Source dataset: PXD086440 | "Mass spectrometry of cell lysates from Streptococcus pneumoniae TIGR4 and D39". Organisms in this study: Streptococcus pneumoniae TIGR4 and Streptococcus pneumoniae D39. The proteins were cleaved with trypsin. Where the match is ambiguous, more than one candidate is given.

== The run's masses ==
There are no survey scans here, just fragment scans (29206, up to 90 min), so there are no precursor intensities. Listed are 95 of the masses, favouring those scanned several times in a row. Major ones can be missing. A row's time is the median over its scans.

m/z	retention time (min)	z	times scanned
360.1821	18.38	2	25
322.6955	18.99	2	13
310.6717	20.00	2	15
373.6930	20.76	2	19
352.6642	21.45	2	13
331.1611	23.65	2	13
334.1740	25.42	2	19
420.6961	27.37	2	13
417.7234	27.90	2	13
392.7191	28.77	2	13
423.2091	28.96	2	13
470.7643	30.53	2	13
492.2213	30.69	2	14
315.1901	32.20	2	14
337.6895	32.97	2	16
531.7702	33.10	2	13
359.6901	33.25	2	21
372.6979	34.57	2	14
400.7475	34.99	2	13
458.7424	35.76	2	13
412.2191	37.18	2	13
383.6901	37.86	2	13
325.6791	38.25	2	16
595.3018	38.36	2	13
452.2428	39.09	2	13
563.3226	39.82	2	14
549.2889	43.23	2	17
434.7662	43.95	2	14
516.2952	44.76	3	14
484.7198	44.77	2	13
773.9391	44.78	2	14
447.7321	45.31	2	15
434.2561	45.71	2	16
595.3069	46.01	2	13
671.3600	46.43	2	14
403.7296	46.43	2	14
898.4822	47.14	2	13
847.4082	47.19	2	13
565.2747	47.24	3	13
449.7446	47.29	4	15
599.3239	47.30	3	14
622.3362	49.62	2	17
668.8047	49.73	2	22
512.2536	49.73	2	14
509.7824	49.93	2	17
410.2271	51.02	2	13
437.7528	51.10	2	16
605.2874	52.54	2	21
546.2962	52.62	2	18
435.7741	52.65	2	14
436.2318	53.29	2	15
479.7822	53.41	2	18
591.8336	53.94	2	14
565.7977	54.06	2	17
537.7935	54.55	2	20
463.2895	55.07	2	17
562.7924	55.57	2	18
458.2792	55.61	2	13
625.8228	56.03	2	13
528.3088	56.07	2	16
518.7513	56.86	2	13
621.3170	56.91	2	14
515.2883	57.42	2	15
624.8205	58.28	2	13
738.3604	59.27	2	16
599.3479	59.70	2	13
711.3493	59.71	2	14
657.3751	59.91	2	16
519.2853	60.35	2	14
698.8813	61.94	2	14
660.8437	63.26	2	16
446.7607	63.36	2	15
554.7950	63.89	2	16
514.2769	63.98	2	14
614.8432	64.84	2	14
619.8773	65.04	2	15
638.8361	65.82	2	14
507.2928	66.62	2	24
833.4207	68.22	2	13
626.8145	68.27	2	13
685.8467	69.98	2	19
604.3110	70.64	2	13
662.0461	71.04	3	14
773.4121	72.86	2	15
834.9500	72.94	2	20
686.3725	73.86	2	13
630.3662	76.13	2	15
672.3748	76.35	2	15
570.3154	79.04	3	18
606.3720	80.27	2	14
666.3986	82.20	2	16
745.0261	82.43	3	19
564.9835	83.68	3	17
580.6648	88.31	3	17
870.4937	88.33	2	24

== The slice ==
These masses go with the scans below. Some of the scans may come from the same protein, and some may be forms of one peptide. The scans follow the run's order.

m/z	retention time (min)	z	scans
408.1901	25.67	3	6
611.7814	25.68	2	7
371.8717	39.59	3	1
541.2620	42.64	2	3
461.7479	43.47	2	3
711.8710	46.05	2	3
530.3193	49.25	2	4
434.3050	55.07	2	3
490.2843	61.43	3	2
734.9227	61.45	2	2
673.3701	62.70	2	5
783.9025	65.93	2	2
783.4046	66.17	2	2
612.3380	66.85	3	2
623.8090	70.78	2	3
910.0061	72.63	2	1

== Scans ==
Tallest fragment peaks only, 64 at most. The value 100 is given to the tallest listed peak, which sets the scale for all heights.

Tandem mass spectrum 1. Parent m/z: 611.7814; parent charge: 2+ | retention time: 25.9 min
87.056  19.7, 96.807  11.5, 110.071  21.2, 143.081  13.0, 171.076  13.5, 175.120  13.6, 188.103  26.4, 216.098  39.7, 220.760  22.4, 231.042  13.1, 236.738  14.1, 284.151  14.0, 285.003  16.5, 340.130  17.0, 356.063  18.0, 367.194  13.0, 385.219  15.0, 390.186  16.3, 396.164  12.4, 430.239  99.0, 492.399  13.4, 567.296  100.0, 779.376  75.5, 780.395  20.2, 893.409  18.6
Match: NTNNPDHPGTR
Probability: 99%
Next best: none found
Explained peaks: 87.056 = a1, 110.071 = immonium H, 175.120 = y1, 188.103 = a2, 216.098 = b2, 284.151 = y5^2+, 390.186 = y7^2+, 430.239 = y4, 567.296 = y5, 779.376 = y7, 893.409 = y8

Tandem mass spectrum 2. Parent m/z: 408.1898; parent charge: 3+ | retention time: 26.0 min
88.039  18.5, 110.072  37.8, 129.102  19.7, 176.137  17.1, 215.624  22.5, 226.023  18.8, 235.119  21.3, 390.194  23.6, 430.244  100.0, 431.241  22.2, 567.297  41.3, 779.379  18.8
The same neutral mass as scan 1, at another charge and at about the same time. Recurring here: that scan's y4, y5, y7 and y7^2+.
Match: NTNNPDHPGTR
Probability: 90%
Next best: none found
Explained peaks: 88.039 = immonium D, 110.072 = immonium H, 215.624 = y4^2+, 235.119 = internal HP, 390.194 = y7^2+, 430.244 = y4, 567.297 = y5, 779.379 = y7

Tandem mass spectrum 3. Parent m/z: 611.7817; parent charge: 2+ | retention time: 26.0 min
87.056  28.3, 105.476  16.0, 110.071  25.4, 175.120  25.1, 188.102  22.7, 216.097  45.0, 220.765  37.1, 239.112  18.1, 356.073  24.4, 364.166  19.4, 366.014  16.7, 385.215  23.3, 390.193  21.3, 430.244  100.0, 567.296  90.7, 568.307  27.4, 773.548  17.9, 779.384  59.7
Same precursor as scan 1 and at about the same time. Shared peaks include that scan's b2, y1, y4, y5, y7 and y7^2+.
Match: NTNNPDHPGTR
Probability: 99%
Next best: none found
Explained peaks: 87.056 = a1, 110.071 = immonium H, 175.120 = y1, 188.102 = a2, 216.097 = b2, 390.193 = y7^2+, 430.244 = y4, 567.296 = y5, 779.384 = y7

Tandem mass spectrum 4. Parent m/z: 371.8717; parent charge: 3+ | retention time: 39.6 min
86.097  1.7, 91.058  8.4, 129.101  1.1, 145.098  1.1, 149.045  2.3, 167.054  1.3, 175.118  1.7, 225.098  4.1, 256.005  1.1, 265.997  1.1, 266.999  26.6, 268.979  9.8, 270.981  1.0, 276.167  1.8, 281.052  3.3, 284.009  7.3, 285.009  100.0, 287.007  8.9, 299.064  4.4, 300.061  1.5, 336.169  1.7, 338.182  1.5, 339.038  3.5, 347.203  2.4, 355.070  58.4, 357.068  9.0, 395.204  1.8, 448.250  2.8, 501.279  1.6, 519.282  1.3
Match: SHIGVTATATR
Probability: 90%
Next best: none found
Explained peaks: 86.097 = immonium L/I, 175.118 = y1, 225.098 = b2, 276.167 = y2, 338.182 = b3, 347.203 = y3, 395.204 = b4, 448.250 = y4, 501.279 = y5-H2O, 519.282 = y5

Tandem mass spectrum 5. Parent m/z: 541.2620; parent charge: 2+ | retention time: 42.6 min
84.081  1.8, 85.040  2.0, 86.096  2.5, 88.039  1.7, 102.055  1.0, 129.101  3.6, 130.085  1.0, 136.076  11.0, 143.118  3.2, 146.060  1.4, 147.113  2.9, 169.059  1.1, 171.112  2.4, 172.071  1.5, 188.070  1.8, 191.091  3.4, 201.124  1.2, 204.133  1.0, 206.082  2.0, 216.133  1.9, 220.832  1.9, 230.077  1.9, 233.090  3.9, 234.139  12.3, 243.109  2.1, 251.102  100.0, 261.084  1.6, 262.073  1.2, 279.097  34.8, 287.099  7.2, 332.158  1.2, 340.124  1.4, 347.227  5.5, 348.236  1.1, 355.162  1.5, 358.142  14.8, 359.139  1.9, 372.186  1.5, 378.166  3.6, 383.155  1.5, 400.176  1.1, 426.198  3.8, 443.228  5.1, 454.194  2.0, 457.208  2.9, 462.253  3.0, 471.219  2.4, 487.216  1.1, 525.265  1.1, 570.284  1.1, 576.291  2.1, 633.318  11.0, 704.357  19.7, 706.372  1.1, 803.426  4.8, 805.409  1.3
Match: DYVAGNDISK
Probability: 99%
Next best: none found
Explained peaks: 84.081 = immonium K-NH3, 86.096 = immonium L/I, 88.039 = a1, 129.101 = y1-H2O, 130.085 = y1-NH3, 136.076 = immonium Y, 143.118 = internal VA-CO, 147.113 = y1, 171.112 = internal VA, 172.071 = internal GN, 201.124 = internal IS, 216.133 = y2-H2O, 230.077 = internal ND, 243.109 = internal AGN, 251.102 = a2, 261.084 = b2-H2O, 279.097 = b2, 287.099 = internal GND, 347.227 = y3, 378.166 = b3, 462.253 = y4, 576.291 = y5, 633.318 = y6, 704.357 = y7, 803.426 = y8

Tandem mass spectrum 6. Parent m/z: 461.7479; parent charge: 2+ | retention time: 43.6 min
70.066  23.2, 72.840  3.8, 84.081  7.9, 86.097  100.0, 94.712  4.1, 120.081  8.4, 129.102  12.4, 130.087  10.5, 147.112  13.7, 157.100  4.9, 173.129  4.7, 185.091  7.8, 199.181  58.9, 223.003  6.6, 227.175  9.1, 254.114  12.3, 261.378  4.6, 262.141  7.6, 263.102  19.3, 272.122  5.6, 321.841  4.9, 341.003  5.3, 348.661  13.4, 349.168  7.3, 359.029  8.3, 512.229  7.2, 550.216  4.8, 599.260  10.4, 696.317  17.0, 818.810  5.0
Match: IIPSSYDK
Probability: 99%
Next best: none found
Explained peaks: 70.066 = immonium P, 84.081 = immonium K-NH3, 86.097 = immonium L/I, 129.102 = y1-H2O, 130.087 = y1-NH3, 147.112 = y1, 185.091 = internal PS, 199.181 = a2, 227.175 = b2, 254.114 = internal PSS-H2O, 262.141 = y2, 272.122 = internal PSS, 348.661 = y6^2+, 512.229 = y4, 550.216 = internal PSSYD, 599.260 = y5, 696.317 = y6

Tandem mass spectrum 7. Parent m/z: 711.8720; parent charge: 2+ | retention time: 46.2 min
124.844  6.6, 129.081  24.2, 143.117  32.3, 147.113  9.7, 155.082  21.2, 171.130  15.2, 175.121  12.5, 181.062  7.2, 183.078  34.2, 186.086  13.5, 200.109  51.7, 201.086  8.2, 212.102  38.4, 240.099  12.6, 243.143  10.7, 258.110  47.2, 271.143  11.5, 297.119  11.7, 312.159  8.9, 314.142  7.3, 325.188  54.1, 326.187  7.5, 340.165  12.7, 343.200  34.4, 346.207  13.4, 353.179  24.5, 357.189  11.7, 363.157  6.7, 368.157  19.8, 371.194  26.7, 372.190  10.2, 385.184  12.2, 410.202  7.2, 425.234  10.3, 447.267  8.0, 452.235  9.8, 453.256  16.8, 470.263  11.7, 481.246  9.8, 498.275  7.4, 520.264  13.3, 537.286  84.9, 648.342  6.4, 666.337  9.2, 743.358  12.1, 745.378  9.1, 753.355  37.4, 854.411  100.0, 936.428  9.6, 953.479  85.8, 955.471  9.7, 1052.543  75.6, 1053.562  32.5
Match: EAGIVVTSEPGHAR
Probability: 99%
Next best: none found
Explained peaks: 155.082 = internal PG, 175.121 = y1, 183.078 = b2-H2O, 201.086 = b2, 240.099 = b3-H2O, 258.110 = b3, 343.200 = a4, 353.179 = b4-H2O, 371.194 = b4, 470.263 = b5, 520.264 = y5-NH3, 537.286 = y5, 666.337 = y6, 753.355 = y7, 854.411 = y8, 953.479 = y9, 1052.543 = y10

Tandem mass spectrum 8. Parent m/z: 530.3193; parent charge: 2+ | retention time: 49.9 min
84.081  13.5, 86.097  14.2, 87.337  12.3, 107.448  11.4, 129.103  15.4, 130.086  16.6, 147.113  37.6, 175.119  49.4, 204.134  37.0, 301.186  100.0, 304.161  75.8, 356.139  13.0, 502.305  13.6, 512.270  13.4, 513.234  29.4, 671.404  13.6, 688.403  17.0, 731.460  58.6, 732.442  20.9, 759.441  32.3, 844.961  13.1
Match: RFVVVSAPGK
Probability: 99%
Next best: none found
Explained peaks: 84.081 = immonium K-NH3, 130.086 = y1-NH3, 147.113 = y1, 204.134 = y2, 301.186 = y3, 502.305 = b4, 688.403 = b6, 759.441 = b7

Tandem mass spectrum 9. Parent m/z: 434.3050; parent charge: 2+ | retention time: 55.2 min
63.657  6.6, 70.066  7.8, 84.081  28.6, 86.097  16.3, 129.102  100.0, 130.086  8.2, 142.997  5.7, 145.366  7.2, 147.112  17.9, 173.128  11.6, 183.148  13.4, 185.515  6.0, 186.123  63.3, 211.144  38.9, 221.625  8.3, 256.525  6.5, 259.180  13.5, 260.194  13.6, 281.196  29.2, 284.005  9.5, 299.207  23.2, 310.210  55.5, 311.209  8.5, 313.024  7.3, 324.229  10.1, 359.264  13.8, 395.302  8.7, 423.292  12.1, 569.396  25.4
Match: GKIPLVIK
Probability: 98%
Next best: none found
Explained peaks: 70.066 = immonium P, 84.081 = immonium K-NH3, 86.097 = immonium L/I, 129.102 = y1-H2O, 130.086 = y1-NH3, 147.112 = y1, 186.123 = b2, 260.194 = y2, 281.196 = b3-H2O, 299.207 = b3, 310.210 = internal PLV, 324.229 = internal IPL, 359.264 = y3, 423.292 = internal IPLV, 569.396 = y5

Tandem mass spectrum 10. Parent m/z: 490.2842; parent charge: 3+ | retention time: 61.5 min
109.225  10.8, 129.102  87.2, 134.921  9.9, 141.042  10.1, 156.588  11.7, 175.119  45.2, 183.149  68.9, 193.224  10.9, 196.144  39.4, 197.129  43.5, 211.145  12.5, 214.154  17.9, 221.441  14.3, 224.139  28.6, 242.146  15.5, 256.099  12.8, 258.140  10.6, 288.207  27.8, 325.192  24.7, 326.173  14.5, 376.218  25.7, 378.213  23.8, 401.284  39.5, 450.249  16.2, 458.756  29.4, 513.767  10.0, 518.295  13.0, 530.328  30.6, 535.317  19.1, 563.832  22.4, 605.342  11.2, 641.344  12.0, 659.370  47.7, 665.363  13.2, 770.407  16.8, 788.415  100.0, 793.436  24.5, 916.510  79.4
Match: QLTPIKEEEILR
Probability: 99%
Next best: none found
Explained peaks: 175.119 = y1, 183.149 = internal PI-CO, 211.145 = internal PI, 214.154 = a2, 224.139 = b2-H2O, 242.146 = b2, 288.207 = y2, 325.192 = b3-H2O, 326.173 = b3-NH3, 376.218 = y9^3+, 401.284 = y3, 450.249 = y7-NH3^2+, 458.756 = y7^2+, 530.328 = y4, 535.317 = b5-H2O, 563.832 = y9^2+, 605.342 = y10-H2O^2+, 659.370 = y5, 770.407 = y6-H2O, 788.415 = y6, 793.436 = b7-NH3, 916.510 = y7

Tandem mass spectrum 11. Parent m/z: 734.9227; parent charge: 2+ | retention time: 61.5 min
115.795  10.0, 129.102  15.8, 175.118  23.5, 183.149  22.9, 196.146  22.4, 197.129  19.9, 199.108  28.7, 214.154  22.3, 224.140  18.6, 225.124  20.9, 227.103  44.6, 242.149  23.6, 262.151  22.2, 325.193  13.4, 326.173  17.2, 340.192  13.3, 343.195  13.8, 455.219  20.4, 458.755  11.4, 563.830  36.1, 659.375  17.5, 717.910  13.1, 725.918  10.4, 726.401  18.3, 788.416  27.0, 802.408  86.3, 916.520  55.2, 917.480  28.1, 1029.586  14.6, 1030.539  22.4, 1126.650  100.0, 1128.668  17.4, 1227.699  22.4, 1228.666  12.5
Same neutral mass as scan 10, at another charge and at about the same time. Shared peaks include scan 10's b2, y1, y5, y6, y7, y7^2+ and y9^2+.
Match: QLTPIKEEEILR
Probability: 99%
Next best: none found
Explained peaks: 175.118 = y1, 199.108 = internal TP, 214.154 = a2, 224.140 = b2-H2O, 225.124 = b2-NH3, 242.149 = b2, 325.193 = b3-H2O, 326.173 = b3-NH3, 343.195 = b3, 458.755 = y7^2+, 563.830 = y9^2+, 659.375 = y5, 725.918 = precursor-H2O^2+, 726.401 = precursor-NH3^2+, 788.416 = y6, 916.520 = y7, 1029.586 = y8, 1126.650 = y9, 1227.699 = y10

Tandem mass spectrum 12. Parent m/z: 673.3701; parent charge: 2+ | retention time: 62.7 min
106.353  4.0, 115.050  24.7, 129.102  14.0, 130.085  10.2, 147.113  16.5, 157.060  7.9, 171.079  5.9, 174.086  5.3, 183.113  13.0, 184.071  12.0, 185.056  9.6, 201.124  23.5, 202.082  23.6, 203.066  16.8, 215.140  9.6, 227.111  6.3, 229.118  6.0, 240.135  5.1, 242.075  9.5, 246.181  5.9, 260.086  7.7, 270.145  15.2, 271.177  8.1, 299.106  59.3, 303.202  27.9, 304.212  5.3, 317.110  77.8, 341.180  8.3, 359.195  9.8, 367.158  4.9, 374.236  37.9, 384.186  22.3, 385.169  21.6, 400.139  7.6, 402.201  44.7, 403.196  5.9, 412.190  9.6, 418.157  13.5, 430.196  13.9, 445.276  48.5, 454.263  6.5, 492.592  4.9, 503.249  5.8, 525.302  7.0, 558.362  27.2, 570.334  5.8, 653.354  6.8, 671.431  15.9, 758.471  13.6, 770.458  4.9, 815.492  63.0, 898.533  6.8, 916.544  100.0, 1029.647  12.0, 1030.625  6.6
Match: GGSDITGSIIAAGVK
Probability: 99%
Next best: none found
Explained peaks: 115.050 = b2, 129.102 = y1-H2O, 130.085 = y1-NH3, 147.113 = y1, 174.086 = a3, 183.113 = internal SI-H2O, 184.071 = b3-H2O, 185.056 = internal SD-H2O, 201.124 = internal SI, 202.082 = b3, 203.066 = internal SD, 215.140 = internal IT, 229.118 = internal DI, 242.075 = internal GSD-H2O, 246.181 = y2, 260.086 = internal GSD, 303.202 = y3, 317.110 = b4, 359.195 = internal ITGS, 374.236 = y4, 402.201 = a5, 430.196 = b5, 445.276 = y5, 558.362 = y6, 758.471 = y8, 815.492 = y9, 898.533 = y10-H2O, 916.544 = y10

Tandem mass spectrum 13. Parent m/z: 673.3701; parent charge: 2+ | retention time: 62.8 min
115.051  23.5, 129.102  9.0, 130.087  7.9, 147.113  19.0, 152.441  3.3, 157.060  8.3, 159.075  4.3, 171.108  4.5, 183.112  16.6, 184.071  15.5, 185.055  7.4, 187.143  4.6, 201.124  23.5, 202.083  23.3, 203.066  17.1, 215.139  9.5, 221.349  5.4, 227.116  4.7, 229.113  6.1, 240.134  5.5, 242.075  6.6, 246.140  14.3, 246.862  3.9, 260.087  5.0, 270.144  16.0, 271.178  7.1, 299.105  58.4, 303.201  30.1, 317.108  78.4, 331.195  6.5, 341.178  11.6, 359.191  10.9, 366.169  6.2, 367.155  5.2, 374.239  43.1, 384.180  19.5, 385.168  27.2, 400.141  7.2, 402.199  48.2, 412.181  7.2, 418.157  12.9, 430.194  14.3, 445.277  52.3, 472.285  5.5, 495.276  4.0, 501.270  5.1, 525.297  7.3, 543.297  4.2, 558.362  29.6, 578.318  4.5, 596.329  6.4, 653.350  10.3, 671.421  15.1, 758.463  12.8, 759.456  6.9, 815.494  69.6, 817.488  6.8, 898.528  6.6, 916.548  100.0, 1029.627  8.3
Same precursor as scan 12 and at about the same time. Shared peaks include scan 12's y1, y3, y4, y5, y6, y8, y9 and y10.
Match: GGSDITGSIIAAGVK
Probability: 99%
Next best: none found
Explained peaks: 115.051 = b2, 129.102 = y1-H2O, 130.087 = y1-NH3, 147.113 = y1, 159.075 = internal TG, 183.112 = internal SI-H2O, 184.071 = b3-H2O, 185.055 = internal SD-H2O, 187.143 = internal IT-CO, 201.124 = internal SI, 202.083 = b3, 203.066 = internal SD, 215.139 = internal IT, 242.075 = internal GSD-H2O, 260.087 = internal GSD, 303.201 = y3, 317.108 = b4, 359.191 = internal ITGS, 374.239 = y4, 402.199 = a5, 412.181 = b5-H2O, 430.194 = b5, 445.277 = y5, 558.362 = y6, 758.463 = y8, 815.494 = y9, 898.528 = y10-H2O, 916.548 = y10, 1029.627 = y11

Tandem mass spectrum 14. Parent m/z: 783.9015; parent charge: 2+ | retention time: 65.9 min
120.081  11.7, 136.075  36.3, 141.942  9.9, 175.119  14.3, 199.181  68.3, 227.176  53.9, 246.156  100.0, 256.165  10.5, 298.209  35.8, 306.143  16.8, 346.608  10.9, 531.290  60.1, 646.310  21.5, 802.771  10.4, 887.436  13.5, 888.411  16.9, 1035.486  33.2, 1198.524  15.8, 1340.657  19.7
Match: LIAAYFNQN(+0.98)GIDAR
Probability: 98%
Next best: none found
Explained peaks: 120.081 = immonium F, 136.075 = immonium Y, 175.119 = y1, 199.181 = a2, 227.176 = b2, 246.156 = y2, 256.165 = internal IAA, 298.209 = b3, 306.143 = internal AAY, 531.290 = y5, 646.310 = y6, 888.411 = y8, 1035.486 = y9

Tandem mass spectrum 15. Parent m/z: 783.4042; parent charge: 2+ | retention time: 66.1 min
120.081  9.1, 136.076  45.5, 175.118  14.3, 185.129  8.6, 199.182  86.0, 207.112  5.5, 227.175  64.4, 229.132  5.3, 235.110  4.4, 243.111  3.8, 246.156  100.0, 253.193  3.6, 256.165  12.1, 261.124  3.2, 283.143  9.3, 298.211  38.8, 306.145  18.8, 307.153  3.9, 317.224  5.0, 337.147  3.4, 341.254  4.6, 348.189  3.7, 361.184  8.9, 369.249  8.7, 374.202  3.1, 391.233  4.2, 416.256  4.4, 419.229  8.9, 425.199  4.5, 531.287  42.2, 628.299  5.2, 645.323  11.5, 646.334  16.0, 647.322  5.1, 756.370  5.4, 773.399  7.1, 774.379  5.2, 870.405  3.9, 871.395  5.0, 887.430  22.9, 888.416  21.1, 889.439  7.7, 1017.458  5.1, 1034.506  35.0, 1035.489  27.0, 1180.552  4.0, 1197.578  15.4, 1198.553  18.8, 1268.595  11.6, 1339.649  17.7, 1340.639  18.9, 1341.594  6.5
Against scan 14, this peptide measures about 0.99 Da lighter. The peaks in common include that scan's b2, b3, y1, y2 and y5. Shifted by that mass: scan 14's y6 to 645.323, y8 to 887.430, y9 to 1034.506.
Match: LIAAYFNQNGIDAR
Probability: 99%
Next best: none found
Explained peaks: 120.081 = immonium F, 136.076 = immonium Y, 175.118 = y1, 185.129 = internal IA, 199.182 = a2, 207.112 = internal AY-CO, 227.175 = b2, 229.132 = y2-NH3, 235.110 = internal AY, 243.111 = internal NQ, 246.156 = y2, 256.165 = internal IAA, 298.211 = b3, 306.145 = internal AAY, 341.254 = a4, 361.184 = y3, 369.249 = b4, 419.229 = internal IAAY, 531.287 = y5, 628.299 = y6-NH3, 645.323 = y6, 756.370 = y7-NH3, 773.399 = y7, 870.405 = y8-NH3, 887.430 = y8, 1017.458 = y9-NH3, 1034.506 = y9, 1180.552 = y10-NH3, 1197.578 = y10, 1268.595 = y11, 1339.649 = y12

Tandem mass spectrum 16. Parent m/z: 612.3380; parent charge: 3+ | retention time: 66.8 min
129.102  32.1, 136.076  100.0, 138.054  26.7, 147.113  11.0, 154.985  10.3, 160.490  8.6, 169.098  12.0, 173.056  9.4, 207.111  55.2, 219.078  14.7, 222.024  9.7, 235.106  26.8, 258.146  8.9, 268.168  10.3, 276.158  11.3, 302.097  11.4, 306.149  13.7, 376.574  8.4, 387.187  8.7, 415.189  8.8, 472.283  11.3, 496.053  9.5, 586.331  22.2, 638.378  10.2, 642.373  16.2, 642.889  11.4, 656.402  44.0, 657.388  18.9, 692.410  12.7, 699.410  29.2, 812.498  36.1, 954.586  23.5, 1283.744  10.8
Match: YAAM(+15.99)VSELGLKPAVLEK
Probability: 90%
Next best: none found
Explained peaks: 129.102 = y1-H2O, 136.076 = immonium Y, 147.113 = y1, 169.098 = internal PA, 207.111 = a2, 219.078 = internal AM(+15.99), 235.106 = b2, 258.146 = y2-H2O, 268.168 = internal PAV, 276.158 = y2, 306.149 = b3, 387.187 = internal SELG, 638.378 = y6-H2O, 642.373 = y12^2+, 656.402 = y6, 954.586 = y9, 1283.744 = y12

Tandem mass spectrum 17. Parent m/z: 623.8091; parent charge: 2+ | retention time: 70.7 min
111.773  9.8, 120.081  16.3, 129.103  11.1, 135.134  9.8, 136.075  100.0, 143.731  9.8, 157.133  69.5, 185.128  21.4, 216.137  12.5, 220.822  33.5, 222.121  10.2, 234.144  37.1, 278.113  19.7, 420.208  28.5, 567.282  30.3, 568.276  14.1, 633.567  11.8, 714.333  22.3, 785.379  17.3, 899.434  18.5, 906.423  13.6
Match: ALYNAFFGESK
Probability: 99%
Next best: none found
Explained peaks: 120.081 = immonium F, 129.103 = y1-H2O, 136.075 = immonium Y, 157.133 = a2, 185.128 = b2, 216.137 = y2-H2O, 234.144 = y2, 278.113 = internal YN, 420.208 = y4, 567.282 = y5, 714.333 = y6, 785.379 = y7, 899.434 = y8

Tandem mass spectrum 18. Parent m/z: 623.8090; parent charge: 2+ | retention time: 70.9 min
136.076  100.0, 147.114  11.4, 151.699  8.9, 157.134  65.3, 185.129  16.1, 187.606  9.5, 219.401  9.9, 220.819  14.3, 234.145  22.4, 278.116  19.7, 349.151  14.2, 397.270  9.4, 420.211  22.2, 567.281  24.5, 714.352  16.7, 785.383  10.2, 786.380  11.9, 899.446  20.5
Same precursor as scan 17 and at about the same time. The peaks in common include that scan's b2, y2, y4, y5, y7 and y8.
Match: ALYNAFFGESK
Probability: 99%
Next best: none found
Explained peaks: 136.076 = immonium Y, 147.114 = y1, 157.134 = a2, 185.129 = b2, 234.145 = y2, 278.116 = internal YN, 349.151 = internal YNA, 420.211 = y4, 567.281 = y5, 714.352 = y6, 785.383 = y7, 899.446 = y8

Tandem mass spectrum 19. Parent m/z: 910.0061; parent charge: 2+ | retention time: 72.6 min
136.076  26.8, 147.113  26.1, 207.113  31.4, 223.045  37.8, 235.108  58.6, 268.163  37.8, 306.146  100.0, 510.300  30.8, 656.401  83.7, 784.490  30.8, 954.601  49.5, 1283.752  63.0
Relative to scan 16, the neutral mass is about 15.99 Da lighter. Shared peaks include that scan's b2, b3, y1, y6, y9 and y12.
Match: YAAMVSELGLKPAVLEK
Probability: 90%
Next best: none found
Explained peaks: 136.076 = immonium Y, 147.113 = y1, 207.113 = a2, 235.108 = b2, 306.146 = b3, 656.401 = y6, 784.490 = y7, 954.601 = y9, 1283.752 = y12

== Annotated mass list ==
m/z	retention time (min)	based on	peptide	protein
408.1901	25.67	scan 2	NTNNPDHPGTR	Aspartokinase (A0A0H2ZN74)
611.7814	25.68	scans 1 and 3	NTNNPDHPGTR	Aspartokinase (A0A0H2ZN74)
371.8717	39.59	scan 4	SHIGVTATATR	Aspartokinase (A0A0H2ZN74)
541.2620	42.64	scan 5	DYVAGNDISK	Aspartokinase (A0A0H2ZN74)
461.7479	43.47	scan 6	IIPSSYDK	Aspartokinase (A0A0H2ZN74)
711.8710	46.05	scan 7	EAGIVVTSEPGHAR	Aspartokinase (A0A0H2ZN74)
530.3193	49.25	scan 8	RFVVVSAPGK	Aspartokinase (A0A0H2ZN74)
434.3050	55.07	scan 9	GKIPLVIK	Aspartokinase (A0A0H2ZN74)
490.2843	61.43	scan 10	QLTPIKEEEILR	Aspartokinase (A0A0H2ZN74)
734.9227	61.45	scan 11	QLTPIKEEEILR	Aspartokinase (A0A0H2ZN74)
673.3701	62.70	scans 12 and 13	GGSDITGSIIAAGVK	Aspartokinase (A0A0H2ZN74)
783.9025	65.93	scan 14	LIAAYFNQN(+0.98)GIDAR	Aspartokinase (A0A0H2ZN74)
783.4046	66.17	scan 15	LIAAYFNQNGIDAR	Aspartokinase (A0A0H2ZN74)
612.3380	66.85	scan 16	YAAM(+15.99)VSELGLKPAVLEK	Aspartokinase (A0A0H2ZN74)
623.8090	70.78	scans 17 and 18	ALYNAFFGESK	Aspartokinase (A0A0H2ZN74)
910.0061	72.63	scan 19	YAAMVSELGLKPAVLEK	Aspartokinase (A0A0H2ZN74)

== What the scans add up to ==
- Scans 1, 2, 3, 4, 5, 6, 7, 8, 9, 10, 11, 12, 13, 14, 15, 16, 17, 18 and 19: 12 peptides of Aspartokinase (SPD_0377, A0A0H2ZN74). These scans cover residues 31-40, 58-67, 76-92, 126-139, 145-166, 197-211, 268-286, 356-367, 396-406 and 442-452 of its 454 residues.